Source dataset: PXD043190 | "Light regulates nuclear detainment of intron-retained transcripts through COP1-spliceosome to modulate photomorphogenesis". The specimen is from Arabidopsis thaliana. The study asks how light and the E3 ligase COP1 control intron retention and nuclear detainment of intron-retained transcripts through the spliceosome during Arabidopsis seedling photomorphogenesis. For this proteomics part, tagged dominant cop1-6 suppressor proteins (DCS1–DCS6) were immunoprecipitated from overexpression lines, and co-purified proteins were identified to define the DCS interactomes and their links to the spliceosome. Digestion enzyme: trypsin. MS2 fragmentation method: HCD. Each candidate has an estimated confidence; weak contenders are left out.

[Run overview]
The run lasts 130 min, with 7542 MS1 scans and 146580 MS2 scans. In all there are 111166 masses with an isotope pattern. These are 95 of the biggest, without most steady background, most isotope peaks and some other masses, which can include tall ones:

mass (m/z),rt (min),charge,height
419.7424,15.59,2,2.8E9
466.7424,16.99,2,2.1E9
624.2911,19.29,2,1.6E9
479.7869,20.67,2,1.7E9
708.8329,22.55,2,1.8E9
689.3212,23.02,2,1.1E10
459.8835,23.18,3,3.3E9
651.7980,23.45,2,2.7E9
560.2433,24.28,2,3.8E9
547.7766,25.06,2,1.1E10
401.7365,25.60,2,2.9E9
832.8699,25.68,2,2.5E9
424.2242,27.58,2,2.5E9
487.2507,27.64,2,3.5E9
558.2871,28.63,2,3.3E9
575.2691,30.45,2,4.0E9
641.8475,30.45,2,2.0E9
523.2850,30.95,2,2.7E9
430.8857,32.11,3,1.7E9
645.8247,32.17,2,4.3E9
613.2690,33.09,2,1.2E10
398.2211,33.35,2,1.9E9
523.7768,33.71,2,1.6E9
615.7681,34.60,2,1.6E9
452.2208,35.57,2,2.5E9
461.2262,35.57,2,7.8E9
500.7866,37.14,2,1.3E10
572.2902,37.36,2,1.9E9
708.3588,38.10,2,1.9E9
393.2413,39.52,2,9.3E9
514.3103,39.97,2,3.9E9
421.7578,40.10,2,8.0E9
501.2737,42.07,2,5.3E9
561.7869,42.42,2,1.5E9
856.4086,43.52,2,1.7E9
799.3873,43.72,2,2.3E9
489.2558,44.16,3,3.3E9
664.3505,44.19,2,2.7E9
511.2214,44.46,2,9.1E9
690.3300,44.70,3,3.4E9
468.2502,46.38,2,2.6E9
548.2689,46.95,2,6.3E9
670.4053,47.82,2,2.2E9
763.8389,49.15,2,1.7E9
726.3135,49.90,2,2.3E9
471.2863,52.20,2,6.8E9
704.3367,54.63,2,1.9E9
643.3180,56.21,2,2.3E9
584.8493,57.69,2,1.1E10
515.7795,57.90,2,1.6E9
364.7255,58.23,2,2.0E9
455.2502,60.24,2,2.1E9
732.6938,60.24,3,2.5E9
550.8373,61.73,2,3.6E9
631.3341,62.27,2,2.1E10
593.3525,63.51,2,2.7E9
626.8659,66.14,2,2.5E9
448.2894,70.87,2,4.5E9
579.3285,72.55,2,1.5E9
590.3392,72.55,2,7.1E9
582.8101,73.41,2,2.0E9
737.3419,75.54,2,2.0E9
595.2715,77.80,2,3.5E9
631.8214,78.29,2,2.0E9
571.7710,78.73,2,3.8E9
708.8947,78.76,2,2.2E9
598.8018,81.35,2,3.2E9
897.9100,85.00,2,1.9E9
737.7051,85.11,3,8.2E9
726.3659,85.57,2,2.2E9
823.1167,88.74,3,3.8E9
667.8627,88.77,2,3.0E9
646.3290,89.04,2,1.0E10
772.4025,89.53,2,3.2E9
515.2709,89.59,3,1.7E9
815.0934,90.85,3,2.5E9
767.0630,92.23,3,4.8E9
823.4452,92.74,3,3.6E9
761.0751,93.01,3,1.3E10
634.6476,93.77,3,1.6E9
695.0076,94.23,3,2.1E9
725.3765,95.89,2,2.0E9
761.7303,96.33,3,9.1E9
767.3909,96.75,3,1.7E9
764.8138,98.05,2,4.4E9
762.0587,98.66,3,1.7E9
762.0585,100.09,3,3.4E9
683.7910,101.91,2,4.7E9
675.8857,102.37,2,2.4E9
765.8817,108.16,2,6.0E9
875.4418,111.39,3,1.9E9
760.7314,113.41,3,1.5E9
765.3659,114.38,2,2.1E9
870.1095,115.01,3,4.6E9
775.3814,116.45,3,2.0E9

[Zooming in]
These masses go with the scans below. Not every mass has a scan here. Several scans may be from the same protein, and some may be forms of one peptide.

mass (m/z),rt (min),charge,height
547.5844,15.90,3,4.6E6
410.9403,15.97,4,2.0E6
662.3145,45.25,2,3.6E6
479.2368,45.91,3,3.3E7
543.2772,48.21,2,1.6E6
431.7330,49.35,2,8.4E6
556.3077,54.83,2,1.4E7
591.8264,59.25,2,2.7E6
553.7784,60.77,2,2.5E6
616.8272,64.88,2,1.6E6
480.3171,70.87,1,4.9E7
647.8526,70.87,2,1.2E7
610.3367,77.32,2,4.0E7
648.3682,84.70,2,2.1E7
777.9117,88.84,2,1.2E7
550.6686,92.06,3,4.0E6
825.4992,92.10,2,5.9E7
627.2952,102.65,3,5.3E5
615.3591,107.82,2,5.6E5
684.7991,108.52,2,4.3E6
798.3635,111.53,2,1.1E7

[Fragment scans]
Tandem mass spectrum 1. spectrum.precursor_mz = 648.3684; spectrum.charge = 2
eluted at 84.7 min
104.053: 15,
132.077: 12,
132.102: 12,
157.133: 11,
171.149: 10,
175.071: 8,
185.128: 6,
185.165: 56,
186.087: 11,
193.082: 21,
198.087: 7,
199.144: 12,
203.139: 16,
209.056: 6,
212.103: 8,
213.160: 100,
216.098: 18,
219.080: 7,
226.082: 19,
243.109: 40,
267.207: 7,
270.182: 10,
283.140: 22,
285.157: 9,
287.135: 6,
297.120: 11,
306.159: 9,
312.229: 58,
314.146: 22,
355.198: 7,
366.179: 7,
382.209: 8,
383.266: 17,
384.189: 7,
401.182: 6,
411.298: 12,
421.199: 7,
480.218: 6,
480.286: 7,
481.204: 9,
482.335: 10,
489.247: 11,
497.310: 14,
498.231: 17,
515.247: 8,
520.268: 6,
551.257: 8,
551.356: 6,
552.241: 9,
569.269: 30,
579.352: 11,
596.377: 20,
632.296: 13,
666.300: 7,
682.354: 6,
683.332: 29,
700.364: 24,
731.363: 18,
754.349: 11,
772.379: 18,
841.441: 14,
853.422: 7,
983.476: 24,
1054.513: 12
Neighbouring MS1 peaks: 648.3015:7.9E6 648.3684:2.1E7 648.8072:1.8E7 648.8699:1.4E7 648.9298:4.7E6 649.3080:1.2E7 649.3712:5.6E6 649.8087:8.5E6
ID: VLVVANPANTNAL, almost certain, 99%
Protein: Malate dehydrogenase 1, cytoplasmic (MDH1, P93819) (or a close relative)
Identified fragments: 132.102 [y1], 185.128 [y2-H2O], 185.165 [a2], 203.139 [y2], 213.160 [b2], 270.182 [int(VVA)], 283.140 [int(ANP)], 285.157 [int(VAN)], 287.135 [int(ANT)], 312.229 [b3], 382.209 [int(VANP)], 383.266 [int(LVVA)], 384.189 [int(PANT)], 411.298 [b4], 482.335 [b5], 498.231 [int(PANTN)], 515.247 [y5-NH3], 569.269 [int(PANTNA)], 579.352 [b6-NH3], 596.377 [b6], 682.354 [y7-H2O], 683.332 [y7-NH3], 700.364 [y7]

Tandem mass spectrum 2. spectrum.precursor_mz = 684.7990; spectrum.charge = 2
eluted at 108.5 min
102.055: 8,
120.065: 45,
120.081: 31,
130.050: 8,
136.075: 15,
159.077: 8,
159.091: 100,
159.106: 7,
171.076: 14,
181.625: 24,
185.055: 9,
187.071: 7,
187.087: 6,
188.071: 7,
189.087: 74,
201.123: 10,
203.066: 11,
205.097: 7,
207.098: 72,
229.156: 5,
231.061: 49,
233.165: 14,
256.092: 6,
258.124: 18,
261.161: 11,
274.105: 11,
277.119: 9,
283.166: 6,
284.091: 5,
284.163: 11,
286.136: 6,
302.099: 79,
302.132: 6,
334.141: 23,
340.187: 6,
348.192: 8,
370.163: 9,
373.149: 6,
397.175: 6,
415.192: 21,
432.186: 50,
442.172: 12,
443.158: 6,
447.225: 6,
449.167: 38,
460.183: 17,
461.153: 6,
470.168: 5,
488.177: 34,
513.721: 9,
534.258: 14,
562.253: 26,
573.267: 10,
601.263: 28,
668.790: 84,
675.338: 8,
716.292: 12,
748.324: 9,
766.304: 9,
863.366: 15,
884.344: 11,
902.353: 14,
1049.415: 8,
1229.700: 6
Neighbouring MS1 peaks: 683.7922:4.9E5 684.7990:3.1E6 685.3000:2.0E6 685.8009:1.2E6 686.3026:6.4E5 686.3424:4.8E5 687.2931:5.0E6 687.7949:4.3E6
ID: DDAWLDGEFIST, almost certain, 99%
Protein: Malate dehydrogenase 1, cytoplasmic (MDH1, P93819)
Identified fragments: 102.055 [y1-H2O], 120.065 [y1], 120.081 [imm. F], 159.077 [int(DA-CO)], 159.091 [imm. W], 187.071 [int(DA)], 189.087 [y2-H2O], 201.123 [int(IS)], 203.066 [a2], 207.098 [y2], 231.061 [b2], 233.165 [int(FI-CO)], 258.124 [int(AW)], 261.161 [int(FI)], 274.105 [a3], 277.119 [int(EF)], 284.091 [b3-H2O], 302.099 [b3], 334.141 [int(GEF)], 348.192 [int(FIS)], 373.149 [int(DAW)], 447.225 [int(GEFI)], 449.167 [int(DGEF)], 460.183 [a4], 470.168 [b4-H2O], 488.177 [b4], 573.267 [a5], 601.263 [b5], 716.292 [b6], 884.344 [b8-H2O], 902.353 [b8], 1049.415 [b9]

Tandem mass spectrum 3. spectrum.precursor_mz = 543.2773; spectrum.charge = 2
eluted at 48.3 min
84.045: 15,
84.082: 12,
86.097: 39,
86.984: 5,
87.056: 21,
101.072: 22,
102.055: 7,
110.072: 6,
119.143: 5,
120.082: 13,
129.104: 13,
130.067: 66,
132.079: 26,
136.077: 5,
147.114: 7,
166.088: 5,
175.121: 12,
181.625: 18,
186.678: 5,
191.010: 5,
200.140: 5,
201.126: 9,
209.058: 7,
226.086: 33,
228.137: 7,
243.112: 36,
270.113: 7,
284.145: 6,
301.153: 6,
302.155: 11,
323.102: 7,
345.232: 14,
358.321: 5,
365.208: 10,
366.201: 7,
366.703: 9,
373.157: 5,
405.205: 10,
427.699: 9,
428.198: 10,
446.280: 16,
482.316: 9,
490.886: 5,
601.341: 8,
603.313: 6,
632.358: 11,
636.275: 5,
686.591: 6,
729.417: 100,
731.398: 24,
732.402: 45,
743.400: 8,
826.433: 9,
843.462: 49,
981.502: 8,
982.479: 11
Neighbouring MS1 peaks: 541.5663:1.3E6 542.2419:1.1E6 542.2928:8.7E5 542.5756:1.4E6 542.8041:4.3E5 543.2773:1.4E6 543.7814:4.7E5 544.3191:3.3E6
ID: NQNPWTGLR, almost certain, 99%
Protein: hypothetical protein (AT9943_LOCUS730, A0A7G2DS93)
Identified fragments: 84.045 [imm. Q-NH3], 86.097 [imm. L/I], 87.056 [a1], 101.072 [imm. Q], 175.121 [y1], 226.086 [b2-NH3], 243.112 [b2], 284.145 [int(PW)], 345.232 [y3], 365.208 [y6(2+)], 446.280 [y4], 632.358 [y5], 729.417 [y6], 826.433 [y7-NH3], 843.462 [y7]

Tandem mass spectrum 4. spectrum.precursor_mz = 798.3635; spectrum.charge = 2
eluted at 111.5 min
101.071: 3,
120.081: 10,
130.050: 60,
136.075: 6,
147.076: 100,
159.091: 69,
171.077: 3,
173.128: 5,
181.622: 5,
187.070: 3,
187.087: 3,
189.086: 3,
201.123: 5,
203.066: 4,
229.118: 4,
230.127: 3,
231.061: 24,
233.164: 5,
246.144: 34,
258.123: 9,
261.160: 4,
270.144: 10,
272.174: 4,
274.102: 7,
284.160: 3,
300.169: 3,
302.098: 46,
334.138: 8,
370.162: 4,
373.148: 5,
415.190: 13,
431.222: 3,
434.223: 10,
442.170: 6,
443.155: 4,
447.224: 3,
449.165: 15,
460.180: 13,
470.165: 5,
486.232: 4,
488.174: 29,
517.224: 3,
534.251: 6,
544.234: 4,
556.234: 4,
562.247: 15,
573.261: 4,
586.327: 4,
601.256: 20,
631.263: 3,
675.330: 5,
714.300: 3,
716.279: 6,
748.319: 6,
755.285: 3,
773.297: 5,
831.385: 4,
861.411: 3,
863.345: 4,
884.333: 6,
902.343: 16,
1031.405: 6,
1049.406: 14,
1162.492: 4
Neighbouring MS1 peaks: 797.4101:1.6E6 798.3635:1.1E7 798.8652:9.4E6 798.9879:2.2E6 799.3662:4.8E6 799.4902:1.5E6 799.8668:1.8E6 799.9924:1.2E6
Against scan 2, the neutral mass is about 227.13 Da heavier. The peaks in common include that scan's b2, b3, b4, b5, b6, b8 and b9. Shifted by that mass: scan 2's y2 to 434.223 (y4 here).
ID: DDAWLDGEFISTVQ, almost certain, 99%
Protein: Malate dehydrogenase 1, cytoplasmic (MDH1, P93819)
Identified fragments: 101.071 [imm. Q], 120.081 [imm. F], 130.050 [y1-NH3], 147.076 [y1], 159.091 [imm. W], 171.077 [int(ST-H2O)], 173.128 [int(IS-CO)], 187.070 [int(DA)], 189.086 [int(ST)], 201.123 [int(IS)], 203.066 [a2], 229.118 [y2-NH3], 230.127 [int(AW-CO)], 231.061 [b2], 233.164 [int(FI-CO)], 246.144 [y2], 258.123 [int(AW)], 261.160 [int(FI)], 272.174 [int(WL-CO)], 274.102 [a3], 300.169 [int(WL)], 302.098 [b3], 334.138 [int(GEF)], 373.148 [int(DAW)], 434.223 [y4], 449.165 [int(DGEF)], 460.180 [a4], 470.165 [b4-H2O], 486.232 [int(DAWL)], 488.174 [b4], 573.261 [a5], 601.256 [b5], 716.279 [b6], 755.285 [b7-H2O], 773.297 [b7], 884.333 [b8-H2O], 902.343 [b8], 1031.405 [b9-H2O], 1049.406 [b9], 1162.492 [b10]

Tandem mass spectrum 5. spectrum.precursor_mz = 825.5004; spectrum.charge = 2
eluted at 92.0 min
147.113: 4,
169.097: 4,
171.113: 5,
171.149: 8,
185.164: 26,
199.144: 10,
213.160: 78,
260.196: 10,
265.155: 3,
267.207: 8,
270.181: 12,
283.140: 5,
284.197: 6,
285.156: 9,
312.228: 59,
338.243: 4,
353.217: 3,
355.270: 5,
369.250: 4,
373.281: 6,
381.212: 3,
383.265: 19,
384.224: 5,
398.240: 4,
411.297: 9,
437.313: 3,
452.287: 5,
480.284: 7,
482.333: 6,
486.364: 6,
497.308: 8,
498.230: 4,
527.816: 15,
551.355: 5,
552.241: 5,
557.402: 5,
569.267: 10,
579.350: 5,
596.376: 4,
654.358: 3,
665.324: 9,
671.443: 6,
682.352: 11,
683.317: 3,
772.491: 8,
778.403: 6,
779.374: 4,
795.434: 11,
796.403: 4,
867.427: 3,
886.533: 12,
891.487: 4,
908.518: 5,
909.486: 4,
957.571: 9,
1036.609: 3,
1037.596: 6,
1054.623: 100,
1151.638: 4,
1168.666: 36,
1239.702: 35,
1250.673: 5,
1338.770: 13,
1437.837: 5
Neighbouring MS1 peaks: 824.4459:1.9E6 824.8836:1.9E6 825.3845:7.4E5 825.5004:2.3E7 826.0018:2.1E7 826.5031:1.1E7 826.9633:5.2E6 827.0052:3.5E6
Relative to scan 1, this peptide measures about 354.26 Da heavier. Recurring here: scan 1's b2, b3, b4, b5 and b6. Moved by the same mass: scan 1's y1 to 486.364 (y4 here), y2 to 557.402 (y5 here), y7 to 1054.623 (y10 here).
ID: VLVVANPANTNALILK, almost certain, 99%
Protein: Malate dehydrogenase 1, cytoplasmic (MDH1, P93819) (or a close relative)
Identified fragments: 147.113 [y1], 169.097 [int(PA)], 171.113 [int(VA)], 171.149 [int(VV-CO)], 185.164 [a2], 199.144 [int(VV)], 213.160 [b2], 260.196 [y2], 270.181 [int(VVA)], 283.140 [int(ANP)], 285.156 [int(VAN)], 312.228 [b3], 355.270 [y3-H2O], 373.281 [y3], 383.265 [int(LVVA)], 384.224 [int(VVAN)], 411.297 [b4], 482.333 [b5], 486.364 [y4], 498.230 [int(PANTN)], 527.816 [y10(2+)], 557.402 [y5], 569.267 [int(PANTNA)], 579.350 [b6-NH3], 596.376 [b6], 671.443 [y6], 772.491 [y7], 886.533 [y8], 957.571 [y9], 1036.609 [y10-H2O], 1037.596 [y10-NH3], 1054.623 [y10], 1151.638 [y11-NH3], 1168.666 [y11], 1239.702 [y12], 1338.770 [y13], 1437.837 [y14]

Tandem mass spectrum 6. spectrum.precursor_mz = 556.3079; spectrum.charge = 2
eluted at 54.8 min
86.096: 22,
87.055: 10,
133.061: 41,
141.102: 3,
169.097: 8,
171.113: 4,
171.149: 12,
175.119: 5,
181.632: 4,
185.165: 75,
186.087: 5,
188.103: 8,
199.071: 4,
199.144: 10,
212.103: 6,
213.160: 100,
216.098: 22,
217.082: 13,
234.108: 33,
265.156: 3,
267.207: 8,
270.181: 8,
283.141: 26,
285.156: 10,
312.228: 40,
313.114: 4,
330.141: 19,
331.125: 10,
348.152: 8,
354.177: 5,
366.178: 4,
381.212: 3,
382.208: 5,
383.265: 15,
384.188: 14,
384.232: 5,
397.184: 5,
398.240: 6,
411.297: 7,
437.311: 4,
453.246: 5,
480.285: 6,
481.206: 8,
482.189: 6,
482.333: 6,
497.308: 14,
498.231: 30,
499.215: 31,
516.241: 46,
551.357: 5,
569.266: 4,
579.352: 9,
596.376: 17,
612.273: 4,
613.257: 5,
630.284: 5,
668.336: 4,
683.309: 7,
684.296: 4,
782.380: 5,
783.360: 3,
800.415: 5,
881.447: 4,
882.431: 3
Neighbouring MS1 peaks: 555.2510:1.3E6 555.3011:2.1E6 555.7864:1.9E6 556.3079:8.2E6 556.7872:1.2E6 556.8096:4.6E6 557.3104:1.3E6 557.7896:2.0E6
Relative to scan 1, the neutral mass is about 184.12 Da lighter. Recurring here: that scan's b2, b3, b4, b5 and b6. Shifted by that mass: that scan's y7 to 516.241 (y5 here).
ID: VLVVANPANTN, almost certain, 99%
Protein: Malate dehydrogenase 1, cytoplasmic (MDH1, P93819) (or a close relative)
Identified fragments: 86.096 [imm. L/I], 87.055 [imm. N], 133.061 [y1], 141.102 [int(PA-CO)], 169.097 [int(PA)], 171.113 [int(VA)], 171.149 [int(VV-CO)], 185.165 [a2], 186.087 [int(AN)], 199.144 [int(VV)], 212.103 [int(NP)], 213.160 [b2], 216.098 [y2-H2O], 217.082 [y2-NH3], 234.108 [y2], 270.181 [int(VVA)], 283.141 [int(ANP)], 285.156 [int(VAN)], 312.228 [b3], 330.141 [y3-H2O], 331.125 [y3-NH3], 348.152 [y3], 354.177 [int(ANPA)], 382.208 [int(VANP)], 383.265 [int(LVVA)], 384.188 [int(PANT)], 397.184 [int(NPAN)], 411.297 [b4], 482.333 [b5], 498.231 [y5-H2O], 499.215 [y5-NH3], 516.241 [y5], 579.352 [b6-NH3], 596.376 [b6], 612.273 [y6-H2O], 613.257 [y6-NH3], 630.284 [y6], 683.309 [y7-H2O], 684.296 [y7-NH3], 782.380 [y8-H2O], 783.360 [y8-NH3], 881.447 [y9-H2O], 882.431 [y9-NH3]

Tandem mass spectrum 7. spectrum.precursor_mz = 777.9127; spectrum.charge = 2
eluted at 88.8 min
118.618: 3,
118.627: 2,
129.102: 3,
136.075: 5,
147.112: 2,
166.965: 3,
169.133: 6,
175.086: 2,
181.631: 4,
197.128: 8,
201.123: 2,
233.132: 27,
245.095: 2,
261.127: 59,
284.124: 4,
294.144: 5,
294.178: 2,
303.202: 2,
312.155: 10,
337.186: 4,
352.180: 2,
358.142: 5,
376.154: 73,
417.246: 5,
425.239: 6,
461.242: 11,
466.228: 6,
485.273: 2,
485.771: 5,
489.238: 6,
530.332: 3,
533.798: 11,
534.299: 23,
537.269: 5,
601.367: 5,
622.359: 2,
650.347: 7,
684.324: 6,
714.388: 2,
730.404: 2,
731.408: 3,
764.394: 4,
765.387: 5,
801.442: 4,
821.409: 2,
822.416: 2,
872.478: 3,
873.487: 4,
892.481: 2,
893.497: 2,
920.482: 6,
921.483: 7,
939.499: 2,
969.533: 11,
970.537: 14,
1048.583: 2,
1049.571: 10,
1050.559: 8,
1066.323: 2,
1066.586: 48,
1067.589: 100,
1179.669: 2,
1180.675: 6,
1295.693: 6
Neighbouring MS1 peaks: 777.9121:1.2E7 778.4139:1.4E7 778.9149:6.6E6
ID: M[Oxidation]LDIPPAAEALNGVK, almost certain, 99%
Protein: Malate dehydrogenase 1, cytoplasmic (MDH1, P93819)
Identified fragments: 129.102 [y1-H2O], 147.112 [y1], 197.128 [b2-CH4SO], 233.132 [a2], 261.127 [b2], 303.202 [y3], 312.155 [b3-CH4SO], 337.186 [int(PPAA)], 358.142 [b3-H2O], 376.154 [b3], 417.246 [y4], 425.239 [b4-CH4SO], 461.242 [a4], 466.228 [int(PPAAE)], 485.273 [y10(2+)], 489.238 [b4], 530.332 [y5], 533.798 [y11(2+)], 537.269 [int(PPAAEA)], 601.367 [y6], 730.404 [y7], 801.442 [y8], 872.478 [y9], 969.533 [y10], 1048.583 [y11-H2O], 1049.571 [y11-NH3], 1066.586 [y11], 1179.669 [y12]

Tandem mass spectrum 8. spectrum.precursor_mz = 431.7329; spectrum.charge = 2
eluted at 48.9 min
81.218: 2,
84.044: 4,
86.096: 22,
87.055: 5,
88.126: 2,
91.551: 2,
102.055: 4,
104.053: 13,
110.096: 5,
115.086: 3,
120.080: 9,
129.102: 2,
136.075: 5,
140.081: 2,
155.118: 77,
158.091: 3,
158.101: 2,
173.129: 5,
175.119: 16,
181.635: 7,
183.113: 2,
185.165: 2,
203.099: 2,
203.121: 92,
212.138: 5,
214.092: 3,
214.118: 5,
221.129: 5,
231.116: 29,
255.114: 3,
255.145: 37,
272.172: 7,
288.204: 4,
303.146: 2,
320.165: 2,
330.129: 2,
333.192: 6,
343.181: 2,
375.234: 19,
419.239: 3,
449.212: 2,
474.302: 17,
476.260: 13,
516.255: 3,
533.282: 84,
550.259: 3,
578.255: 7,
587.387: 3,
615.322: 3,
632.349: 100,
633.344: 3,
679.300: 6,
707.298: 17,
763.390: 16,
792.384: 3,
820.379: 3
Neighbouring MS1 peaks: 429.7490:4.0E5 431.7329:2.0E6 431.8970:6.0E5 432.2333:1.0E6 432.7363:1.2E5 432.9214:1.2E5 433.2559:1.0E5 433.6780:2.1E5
ID: VMVGGFPR, almost certain, 99%
Protein: Malate dehydrogenase 1, cytoplasmic (MDH1, P93819) (or a close relative)
Identified fragments: 104.053 [imm. M], 120.080 [imm. F], 158.091 [y1-NH3], 175.119 [y1], 203.121 [a2], 214.118 [int(VGG)], 231.116 [b2], 255.145 [y2-NH3], 272.172 [y2], 419.239 [y3], 476.260 [y4], 516.255 [y5-NH3], 533.282 [y5], 615.322 [y6-NH3], 632.349 [y6], 763.390 [y7]

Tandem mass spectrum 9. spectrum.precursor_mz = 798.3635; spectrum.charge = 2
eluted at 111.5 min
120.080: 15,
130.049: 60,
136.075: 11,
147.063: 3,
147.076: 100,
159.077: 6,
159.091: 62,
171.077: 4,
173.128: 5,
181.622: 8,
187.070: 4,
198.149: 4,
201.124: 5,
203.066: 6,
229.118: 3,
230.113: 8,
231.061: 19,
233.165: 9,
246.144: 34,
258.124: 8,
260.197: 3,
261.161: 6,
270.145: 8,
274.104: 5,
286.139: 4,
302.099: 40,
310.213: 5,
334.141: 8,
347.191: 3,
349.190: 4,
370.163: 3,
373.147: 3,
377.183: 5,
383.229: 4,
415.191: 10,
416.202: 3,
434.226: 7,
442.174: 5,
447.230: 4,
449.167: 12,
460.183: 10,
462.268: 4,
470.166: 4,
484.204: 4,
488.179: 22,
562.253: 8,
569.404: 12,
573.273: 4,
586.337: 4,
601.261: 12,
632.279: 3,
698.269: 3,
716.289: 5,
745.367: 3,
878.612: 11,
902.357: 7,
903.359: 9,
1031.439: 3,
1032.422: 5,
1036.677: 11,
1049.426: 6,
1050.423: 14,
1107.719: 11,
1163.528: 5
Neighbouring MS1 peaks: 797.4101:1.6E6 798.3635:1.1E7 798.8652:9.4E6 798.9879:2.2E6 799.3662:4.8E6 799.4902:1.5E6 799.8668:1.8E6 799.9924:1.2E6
The same precursor as scan 4 and at about the same time. The peaks in common include scan 4's b4, b5, b6, b8, b9, y1, y2 and y4.
ID: DDAWLDGEFISTVQ, almost certain, 99%
Protein: Malate dehydrogenase 1, cytoplasmic (MDH1, P93819)
Identified fragments: 120.080 [imm. F], 130.049 [y1-NH3], 147.076 [y1], 159.077 [int(DA-CO)], 159.091 [imm. W], 173.128 [int(IS-CO)], 187.070 [int(DA)], 201.124 [int(IS)], 203.066 [a2], 229.118 [y2-NH3], 231.061 [b2], 233.165 [int(FI-CO)], 246.144 [y2], 258.124 [int(AW)], 261.161 [int(FI)], 274.104 [a3], 286.139 [int(LDG)], 302.099 [b3], 334.141 [int(GEF)], 347.191 [y3], 434.226 [y4], 449.167 [int(DGEF)], 460.183 [a4], 470.166 [b4-H2O], 488.179 [b4], 601.261 [b5], 698.269 [b6-H2O], 716.289 [b6], 902.357 [b8], 1049.426 [b9]

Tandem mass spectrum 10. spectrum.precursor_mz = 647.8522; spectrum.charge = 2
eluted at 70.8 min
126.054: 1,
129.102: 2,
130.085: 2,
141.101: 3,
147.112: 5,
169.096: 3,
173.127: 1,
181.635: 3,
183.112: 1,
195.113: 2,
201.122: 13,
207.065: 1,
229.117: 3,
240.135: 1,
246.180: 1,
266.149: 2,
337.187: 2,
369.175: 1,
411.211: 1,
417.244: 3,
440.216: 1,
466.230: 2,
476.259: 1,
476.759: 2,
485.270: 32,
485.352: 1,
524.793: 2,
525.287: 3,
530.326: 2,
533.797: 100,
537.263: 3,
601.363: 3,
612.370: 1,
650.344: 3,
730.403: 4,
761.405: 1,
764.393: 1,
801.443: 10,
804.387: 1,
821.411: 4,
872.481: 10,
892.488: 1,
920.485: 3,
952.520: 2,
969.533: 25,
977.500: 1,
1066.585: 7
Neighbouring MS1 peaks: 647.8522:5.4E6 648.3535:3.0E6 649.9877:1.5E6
Relative to scan 7, this peptide measures about 260.12 Da lighter. The peaks in common include scan 7's y6, y7, y8, y9, y10, y10(2+), y11 and y11(2+). Moved by the same mass: that scan's b4 to 229.117 (b2 here).
ID: DIPPAAEALNGVK, almost certain, 99%
Protein: Malate dehydrogenase 1, cytoplasmic (MDH1, P93819)
Identified fragments: 129.102 [y1-H2O], 130.085 [y1-NH3], 141.101 [int(PA-CO)], 147.112 [y1], 169.096 [int(PA)], 195.113 [int(PP)], 201.122 [a2], 229.117 [b2], 240.135 [int(PAA)], 246.180 [y2], 266.149 [int(PPA)], 337.187 [int(PPAA)], 369.175 [int(PAAE)], 417.244 [y4], 466.230 [int(PPAAE)], 476.759 [y10-NH3(2+)], 485.270 [y10(2+)], 524.793 [y11-H2O(2+)], 525.287 [y11-NH3(2+)], 530.326 [y5], 533.797 [y11(2+)], 537.263 [int(PPAAEA)], 601.363 [y6], 730.403 [y7], 801.443 [y8], 872.481 [y9], 969.533 [y10], 1066.585 [y11]

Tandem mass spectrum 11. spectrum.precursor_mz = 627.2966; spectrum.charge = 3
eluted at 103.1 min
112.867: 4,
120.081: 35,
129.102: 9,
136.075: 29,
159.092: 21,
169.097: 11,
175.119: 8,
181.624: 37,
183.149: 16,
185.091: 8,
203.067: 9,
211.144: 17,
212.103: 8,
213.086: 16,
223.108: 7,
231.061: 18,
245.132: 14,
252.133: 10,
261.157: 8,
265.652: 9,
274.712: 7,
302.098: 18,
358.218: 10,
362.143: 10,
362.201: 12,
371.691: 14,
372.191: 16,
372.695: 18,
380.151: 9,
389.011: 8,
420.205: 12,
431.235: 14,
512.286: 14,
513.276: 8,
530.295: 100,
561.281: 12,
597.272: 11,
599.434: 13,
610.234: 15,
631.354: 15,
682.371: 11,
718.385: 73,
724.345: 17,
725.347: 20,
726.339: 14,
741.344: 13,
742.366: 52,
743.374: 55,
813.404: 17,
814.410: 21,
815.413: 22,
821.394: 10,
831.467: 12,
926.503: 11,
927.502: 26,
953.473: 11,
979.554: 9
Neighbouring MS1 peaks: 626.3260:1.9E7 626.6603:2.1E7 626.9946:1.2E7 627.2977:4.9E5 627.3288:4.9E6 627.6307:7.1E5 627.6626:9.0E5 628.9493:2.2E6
Against scan 4, the neutral mass is about 284.16 Da heavier. Recurring here: that scan's b2 and b3. Moved by the same mass: scan 4's y1 to 431.235 (y3 here), y2 to 530.295 (y4 here), y4 to 718.385 (y6 here).
ID: DDAWLDGEFISTVQQR, almost certain, 98%
Protein: Malate dehydrogenase 1, cytoplasmic (MDH1, P93819)
Identified fragments: 120.081 [imm. F], 159.092 [imm. W], 175.119 [y1], 203.067 [a2], 231.061 [b2], 265.652 [y4(2+)], 302.098 [b3], 431.235 [y3], 513.276 [y4-NH3], 530.295 [y4], 631.354 [y5], 718.385 [y6], 831.467 [y7]
Another precursor seems to contribute: YSEITFPILAPDPATNK, charge 3, m/z 626.33; its peaks: 261.157 [y2], 362.201 [y3], 741.344 [b6], 742.366 [y7], 813.404 [y8]

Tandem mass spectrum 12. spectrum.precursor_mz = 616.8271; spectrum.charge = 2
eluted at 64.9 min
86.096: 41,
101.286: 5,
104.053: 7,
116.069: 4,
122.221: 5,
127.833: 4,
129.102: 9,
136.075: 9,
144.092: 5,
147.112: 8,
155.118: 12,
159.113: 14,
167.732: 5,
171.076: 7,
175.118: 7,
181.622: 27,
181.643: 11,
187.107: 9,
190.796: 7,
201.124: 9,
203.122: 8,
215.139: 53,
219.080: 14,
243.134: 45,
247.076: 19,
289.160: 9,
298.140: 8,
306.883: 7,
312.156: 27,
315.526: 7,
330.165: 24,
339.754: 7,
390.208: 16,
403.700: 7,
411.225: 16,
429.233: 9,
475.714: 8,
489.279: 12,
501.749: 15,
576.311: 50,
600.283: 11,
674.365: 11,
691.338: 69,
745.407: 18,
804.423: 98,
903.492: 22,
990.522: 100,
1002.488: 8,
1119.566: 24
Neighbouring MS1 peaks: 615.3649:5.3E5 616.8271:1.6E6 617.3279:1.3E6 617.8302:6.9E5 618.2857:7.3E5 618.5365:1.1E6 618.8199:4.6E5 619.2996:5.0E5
ID: IESVIDSVTGGR, almost certain, 99%
Protein: hypothetical protein (AT9943_LOCUS730, A0A7G2DS93)
Identified fragments: 86.096 [imm. L/I], 159.113 [int(SV-CO)], 175.118 [y1], 187.107 [int(SV)], 201.124 [int(VT)], 215.139 [a2], 243.134 [b2], 289.160 [y3], 312.156 [b3-H2O], 330.165 [b3], 390.208 [y4], 411.225 [b4-H2O], 429.233 [b4], 489.279 [y5], 576.311 [y6], 691.338 [y7], 804.423 [y8], 903.492 [y9], 990.522 [y10], 1119.566 [y11]

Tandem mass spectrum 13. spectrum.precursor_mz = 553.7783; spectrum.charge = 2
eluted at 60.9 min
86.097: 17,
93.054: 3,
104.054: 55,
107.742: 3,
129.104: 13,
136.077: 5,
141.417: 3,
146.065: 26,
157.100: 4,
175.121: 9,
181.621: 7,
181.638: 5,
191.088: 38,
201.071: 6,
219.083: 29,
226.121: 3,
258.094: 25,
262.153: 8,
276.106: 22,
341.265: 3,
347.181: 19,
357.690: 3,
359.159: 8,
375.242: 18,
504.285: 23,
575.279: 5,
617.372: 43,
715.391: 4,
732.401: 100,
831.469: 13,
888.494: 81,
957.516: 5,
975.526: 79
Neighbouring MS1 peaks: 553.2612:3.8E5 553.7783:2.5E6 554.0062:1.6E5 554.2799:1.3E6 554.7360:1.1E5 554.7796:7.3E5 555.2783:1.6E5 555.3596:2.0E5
ID: MSGVDLELSR, almost certain, 99%
Protein: hypothetical protein (AT9943_LOCUS730, A0A7G2DS93)
Identified fragments: 86.097 [imm. L/I], 104.054 [imm. M], 129.104 [int(GV-CO)], 157.100 [int(GV)], 175.121 [y1], 191.088 [a2], 201.071 [b2-H2O], 219.083 [b2], 258.094 [b3-H2O], 262.153 [y2], 276.106 [b3], 359.159 [int(SGVD)], 375.242 [y3], 504.285 [y4], 617.372 [y5], 732.401 [y6], 831.469 [y7], 888.494 [y8], 957.516 [y9-H2O], 975.526 [y9]

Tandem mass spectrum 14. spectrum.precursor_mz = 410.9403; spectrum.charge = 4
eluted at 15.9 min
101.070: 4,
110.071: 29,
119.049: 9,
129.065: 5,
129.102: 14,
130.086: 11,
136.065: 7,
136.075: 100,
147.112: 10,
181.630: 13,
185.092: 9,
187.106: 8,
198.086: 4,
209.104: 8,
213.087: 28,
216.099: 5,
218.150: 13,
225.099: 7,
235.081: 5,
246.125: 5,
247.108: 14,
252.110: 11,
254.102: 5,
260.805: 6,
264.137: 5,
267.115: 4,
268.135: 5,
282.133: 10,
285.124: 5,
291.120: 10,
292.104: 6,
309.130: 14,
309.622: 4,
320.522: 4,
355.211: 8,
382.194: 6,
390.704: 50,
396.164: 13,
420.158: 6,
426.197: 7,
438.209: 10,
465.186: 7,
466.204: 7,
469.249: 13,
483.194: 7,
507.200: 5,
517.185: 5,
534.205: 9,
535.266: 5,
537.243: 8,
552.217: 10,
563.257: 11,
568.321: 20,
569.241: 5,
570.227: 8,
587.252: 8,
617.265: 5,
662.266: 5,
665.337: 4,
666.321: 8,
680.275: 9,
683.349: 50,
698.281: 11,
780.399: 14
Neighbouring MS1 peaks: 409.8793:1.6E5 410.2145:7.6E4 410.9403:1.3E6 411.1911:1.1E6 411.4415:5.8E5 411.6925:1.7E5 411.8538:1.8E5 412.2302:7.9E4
ID: GNHSSSQYPDVNHAK, almost certain, 99%
Protein: Malate dehydrogenase 1, cytoplasmic (MDH1, P93819)
Identified fragments: 101.070 [imm. Q], 110.071 [imm. H], 129.102 [y1-H2O], 130.086 [y1-NH3], 136.075 [imm. Y], 147.112 [y1], 185.092 [int(PD-CO)], 198.086 [int(SQ-H2O)], 209.104 [int(HA)], 213.087 [int(PD)], 216.099 [int(SQ)], 218.150 [y2], 225.099 [int(HS)], 252.110 [int(NH)], 260.805 [y7(3+)], 291.120 [b3-H2O], 292.104 [b3-NH3], 309.130 [b3], 355.211 [y3], 382.194 [y7-NH3(2+)], 390.704 [y7(2+)], 396.164 [b4], 426.197 [int(PDVN)], 465.186 [b5-H2O], 466.204 [int(DVNH)], 469.249 [y4], 483.194 [b5], 552.217 [b6-H2O], 563.257 [int(PDVNH)], 568.321 [y5], 570.227 [b6], 665.337 [y6-H2O], 666.321 [y6-NH3], 680.275 [b7-H2O], 683.349 [y6], 698.281 [b7], 780.399 [y7]

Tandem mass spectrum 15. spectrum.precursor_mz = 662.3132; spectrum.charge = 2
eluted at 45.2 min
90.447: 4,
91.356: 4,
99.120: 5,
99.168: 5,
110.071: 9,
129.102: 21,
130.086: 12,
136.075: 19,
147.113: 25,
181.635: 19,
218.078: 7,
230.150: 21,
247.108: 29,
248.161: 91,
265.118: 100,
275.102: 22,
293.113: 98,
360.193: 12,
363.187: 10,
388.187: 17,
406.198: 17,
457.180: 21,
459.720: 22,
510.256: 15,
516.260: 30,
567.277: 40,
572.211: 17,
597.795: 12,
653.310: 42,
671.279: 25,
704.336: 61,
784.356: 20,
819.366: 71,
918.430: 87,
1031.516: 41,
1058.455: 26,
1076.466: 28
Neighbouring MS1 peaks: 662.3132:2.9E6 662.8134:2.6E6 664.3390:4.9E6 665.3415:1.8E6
ID: EYIVDHGFDTK, almost certain, 99%
Protein: Rubisco accumulation factor 1.1, chloroplastic (RAF1.1, Q9LKR8)
Identified fragments: 110.071 [imm. H], 129.102 [y1-H2O], 130.086 [y1-NH3], 136.075 [imm. Y], 147.113 [y1], 230.150 [y2-H2O], 248.161 [y2], 265.118 [a2], 275.102 [b2-H2O], 293.113 [b2], 363.187 [y3], 388.187 [b3-H2O], 406.198 [b3], 457.180 [int(DHGF)], 459.720 [y8(2+)], 510.256 [y4], 516.260 [y9(2+)], 567.277 [y5], 597.795 [y10(2+)], 653.310 [p-H2O(2+)], 704.336 [y6], 819.366 [y7], 918.430 [y8], 1031.516 [y9], 1058.455 [b9-H2O], 1076.466 [b9]

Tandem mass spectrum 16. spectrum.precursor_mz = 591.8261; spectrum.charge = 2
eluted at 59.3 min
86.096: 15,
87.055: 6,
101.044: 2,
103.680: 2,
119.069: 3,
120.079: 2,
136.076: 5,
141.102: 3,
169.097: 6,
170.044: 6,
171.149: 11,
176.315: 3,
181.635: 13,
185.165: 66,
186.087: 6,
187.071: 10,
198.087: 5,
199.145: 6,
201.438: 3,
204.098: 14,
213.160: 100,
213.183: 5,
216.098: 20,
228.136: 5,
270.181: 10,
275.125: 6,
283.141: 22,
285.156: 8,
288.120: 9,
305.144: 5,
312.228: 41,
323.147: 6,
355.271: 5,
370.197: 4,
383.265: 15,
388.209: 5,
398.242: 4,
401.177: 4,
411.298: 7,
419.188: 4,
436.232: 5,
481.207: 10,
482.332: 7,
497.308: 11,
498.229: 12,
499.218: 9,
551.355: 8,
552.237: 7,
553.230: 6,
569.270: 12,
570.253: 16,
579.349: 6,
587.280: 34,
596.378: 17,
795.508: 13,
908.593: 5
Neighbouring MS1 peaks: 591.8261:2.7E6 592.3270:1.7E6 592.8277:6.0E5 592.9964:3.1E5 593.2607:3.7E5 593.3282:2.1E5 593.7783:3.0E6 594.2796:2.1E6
Relative to scan 6, this peptide measures about 71.04 Da heavier. Shared peaks include scan 6's b2, b3, b4, b5 and b6. Moved by the same mass: scan 6's y1 to 204.098 (y2 here), y2 to 305.144 (y3 here), y3 to 419.188 (y4 here), y5 to 587.280 (y6 here).
ID: VLVVANPANTNA, almost certain, 99%
Protein: Malate dehydrogenase 1, cytoplasmic (MDH1, P93819) (or a close relative)
Identified fragments: 86.096 [imm. L/I], 87.055 [imm. N], 141.102 [int(PA-CO)], 169.097 [int(PA)], 171.149 [int(VV-CO)], 185.165 [a2], 186.087 [y2-H2O], 187.071 [y2-NH3], 198.087 [int(NT-H2O)], 199.145 [int(VV)], 204.098 [y2], 213.160 [b2], 216.098 [int(NT)], 270.181 [int(VVA)], 283.141 [int(ANP)], 285.156 [int(VAN)], 288.120 [y3-NH3], 305.144 [y3], 312.228 [b3], 383.265 [int(LVVA)], 401.177 [y4-H2O], 411.298 [b4], 419.188 [y4], 482.332 [b5], 498.229 [int(PANTN)], 569.270 [y6-H2O], 570.253 [y6-NH3], 579.349 [b6-NH3], 587.280 [y6], 596.378 [b6]

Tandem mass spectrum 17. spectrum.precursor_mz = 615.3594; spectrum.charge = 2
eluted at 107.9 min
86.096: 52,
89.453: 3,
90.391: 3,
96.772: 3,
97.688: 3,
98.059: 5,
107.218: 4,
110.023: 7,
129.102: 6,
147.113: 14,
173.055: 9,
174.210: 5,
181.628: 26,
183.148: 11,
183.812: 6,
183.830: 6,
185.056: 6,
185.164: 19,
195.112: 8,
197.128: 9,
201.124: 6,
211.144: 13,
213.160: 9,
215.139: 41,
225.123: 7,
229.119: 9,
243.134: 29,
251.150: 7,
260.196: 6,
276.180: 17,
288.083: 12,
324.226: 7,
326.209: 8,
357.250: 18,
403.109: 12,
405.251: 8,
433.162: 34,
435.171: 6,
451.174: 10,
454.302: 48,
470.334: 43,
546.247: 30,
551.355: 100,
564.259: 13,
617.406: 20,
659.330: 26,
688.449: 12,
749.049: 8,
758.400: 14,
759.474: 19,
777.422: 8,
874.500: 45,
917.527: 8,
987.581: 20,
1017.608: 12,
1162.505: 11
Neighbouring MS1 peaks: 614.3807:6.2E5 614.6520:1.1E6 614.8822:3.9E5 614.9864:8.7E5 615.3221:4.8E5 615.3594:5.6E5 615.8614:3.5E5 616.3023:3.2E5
ID: ELIDAAFPLLK, almost certain, 99%
Protein: Malate dehydrogenase 1, cytoplasmic (MDH1, P93819)
Identified fragments: 86.096 [imm. L/I], 129.102 [y1-H2O], 147.113 [y1], 215.139 [a2], 225.123 [b2-H2O], 243.134 [b2], 260.196 [y2], 324.226 [int(PLL)], 470.334 [y4], 617.406 [y5], 759.474 [y7], 874.500 [y8], 987.581 [y9]

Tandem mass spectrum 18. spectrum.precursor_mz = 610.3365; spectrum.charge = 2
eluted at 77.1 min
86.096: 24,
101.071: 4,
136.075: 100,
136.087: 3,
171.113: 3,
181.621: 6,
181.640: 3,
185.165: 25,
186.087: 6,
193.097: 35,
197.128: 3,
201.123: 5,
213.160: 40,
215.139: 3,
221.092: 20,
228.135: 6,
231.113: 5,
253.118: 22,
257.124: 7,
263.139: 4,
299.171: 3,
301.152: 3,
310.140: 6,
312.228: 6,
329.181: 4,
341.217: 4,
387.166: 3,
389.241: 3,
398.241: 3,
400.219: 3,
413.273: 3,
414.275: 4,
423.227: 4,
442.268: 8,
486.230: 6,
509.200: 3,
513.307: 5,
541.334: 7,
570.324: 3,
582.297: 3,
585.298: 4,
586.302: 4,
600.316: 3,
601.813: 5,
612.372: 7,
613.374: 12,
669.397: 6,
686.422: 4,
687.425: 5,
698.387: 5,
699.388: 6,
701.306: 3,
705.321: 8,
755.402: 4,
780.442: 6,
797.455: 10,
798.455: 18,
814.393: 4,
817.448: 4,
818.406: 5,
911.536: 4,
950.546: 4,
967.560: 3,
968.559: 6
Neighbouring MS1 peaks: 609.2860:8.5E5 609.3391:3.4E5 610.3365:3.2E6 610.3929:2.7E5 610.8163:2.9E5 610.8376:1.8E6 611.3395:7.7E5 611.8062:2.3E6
ID: VLVTGAAGQIGYA, almost certain, 99%
Protein: Malate dehydrogenase 1, cytoplasmic (MDH1, P93819) (or a close relative)
Identified fragments: 86.096 [imm. L/I], 101.071 [imm. Q], 136.075 [imm. Y], 171.113 [int(IG)], 185.165 [a2], 186.087 [int(GQ)], 193.097 [int(GY-CO)], 201.123 [int(VT)], 213.160 [b2], 221.092 [int(GY)], 253.118 [y2], 257.124 [int(AGQ)], 299.171 [int(GQI)], 301.152 [int(TGAA)], 310.140 [y3], 312.228 [b3], 329.181 [int(VTGA)], 413.273 [b4], 423.227 [y4], 541.334 [b6], 612.372 [b7], 669.397 [b8], 797.455 [b9], 967.560 [b11]

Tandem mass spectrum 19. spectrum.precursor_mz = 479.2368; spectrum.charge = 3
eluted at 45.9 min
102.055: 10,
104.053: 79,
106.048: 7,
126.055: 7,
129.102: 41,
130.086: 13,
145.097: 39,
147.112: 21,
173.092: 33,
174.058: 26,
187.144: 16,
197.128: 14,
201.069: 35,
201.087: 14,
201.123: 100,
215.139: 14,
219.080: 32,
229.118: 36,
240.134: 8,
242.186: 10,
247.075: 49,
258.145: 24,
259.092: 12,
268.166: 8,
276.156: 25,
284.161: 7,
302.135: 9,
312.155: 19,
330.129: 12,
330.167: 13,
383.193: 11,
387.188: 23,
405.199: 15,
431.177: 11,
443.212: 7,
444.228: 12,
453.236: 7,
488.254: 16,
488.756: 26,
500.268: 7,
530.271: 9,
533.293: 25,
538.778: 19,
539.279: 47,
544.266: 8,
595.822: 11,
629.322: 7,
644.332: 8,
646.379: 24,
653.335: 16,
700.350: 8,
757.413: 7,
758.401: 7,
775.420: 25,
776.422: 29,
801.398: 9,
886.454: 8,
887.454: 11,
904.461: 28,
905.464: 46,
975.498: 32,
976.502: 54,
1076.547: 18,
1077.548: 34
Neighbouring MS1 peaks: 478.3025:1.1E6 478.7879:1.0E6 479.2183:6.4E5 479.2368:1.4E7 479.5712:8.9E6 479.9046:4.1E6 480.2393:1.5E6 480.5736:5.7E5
ID: MDLTAEELKEEK, almost certain, 99%
Protein: Malate dehydrogenase 1, cytoplasmic (MDH1, P93819) (or a close relative)
Identified fragments: 102.055 [imm. E], 104.053 [imm. M], 129.102 [y1-H2O], 130.086 [y1-NH3], 147.112 [y1], 219.080 [a2], 247.075 [b2], 258.145 [y2-H2O], 276.156 [y2], 302.135 [int(TAE)], 312.155 [int(DLT-H2O)], 330.129 [int(AEE)], 330.167 [int(DLT)], 387.188 [y3-H2O], 405.199 [y3], 431.177 [int(TAEE)], 443.212 [int(AEEL)], 488.254 [y8(2+)], 500.268 [int(EELK)], 533.293 [y4], 538.778 [y9(2+)], 646.379 [y5], 757.413 [y6-H2O], 775.420 [y6], 886.454 [y7-H2O], 904.461 [y7], 975.498 [y8], 1076.547 [y9]

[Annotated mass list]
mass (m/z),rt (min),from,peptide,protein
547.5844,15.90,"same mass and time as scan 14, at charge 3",GNHSSSQYPDVNHAK,MDH1
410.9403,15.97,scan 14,GNHSSSQYPDVNHAK,MDH1
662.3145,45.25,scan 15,EYIVDHGFDTK,RAF1.1
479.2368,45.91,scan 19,MDLTAEELKEEK,MDH1 (or a close relative)
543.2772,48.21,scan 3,NQNPWTGLR,hypothetical protein (A0A7G2DS93)
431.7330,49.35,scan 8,VMVGGFPR,MDH1 (or a close relative)
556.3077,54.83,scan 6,VLVVANPANTN,MDH1 (or a close relative)
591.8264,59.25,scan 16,VLVVANPANTNA,MDH1 (or a close relative)
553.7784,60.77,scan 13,MSGVDLELSR,hypothetical protein (A0A7G2DS93)
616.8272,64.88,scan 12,IESVIDSVTGGR,hypothetical protein (A0A7G2DS93)
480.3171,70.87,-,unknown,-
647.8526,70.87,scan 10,DIPPAAEALNGVK,MDH1
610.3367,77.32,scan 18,VLVTGAAGQIGYA,MDH1 (or a close relative)
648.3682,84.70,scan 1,VLVVANPANTNAL,MDH1 (or a close relative)
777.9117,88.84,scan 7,M[Oxidation]LDIPPAAEALNGVK,MDH1
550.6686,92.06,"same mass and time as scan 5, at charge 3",VLVVANPANTNALILK,MDH1 (or a close relative)
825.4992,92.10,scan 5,VLVVANPANTNALILK,MDH1 (or a close relative)
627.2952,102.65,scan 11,DDAWLDGEFISTVQQR,MDH1
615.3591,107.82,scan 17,ELIDAAFPLLK,MDH1
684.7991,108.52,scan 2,DDAWLDGEFIST,MDH1
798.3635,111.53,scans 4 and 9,DDAWLDGEFISTVQ,MDH1

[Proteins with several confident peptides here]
- Scans 1, 2, 4, 5, 6, 7, 8, 9, 10, 11, 14, 16, 17, 18 and 19: 14 peptides of Malate dehydrogenase 1, cytoplasmic (MDH1, P93819). These scans cover residues 8-20, 41-55, 57-67, 86-93, 127-142, 186-200, 216-231 and 313-324 of its 332 residues. 7 of the peptides could also come from a close relative.
- Scans 3, 12 and 13: 3 peptides of hypothetical protein (AT9943_LOCUS730, A0A7G2DS93). These scans cover residues 141-150, 805-816 and 1131-1139 of its 1419 residues.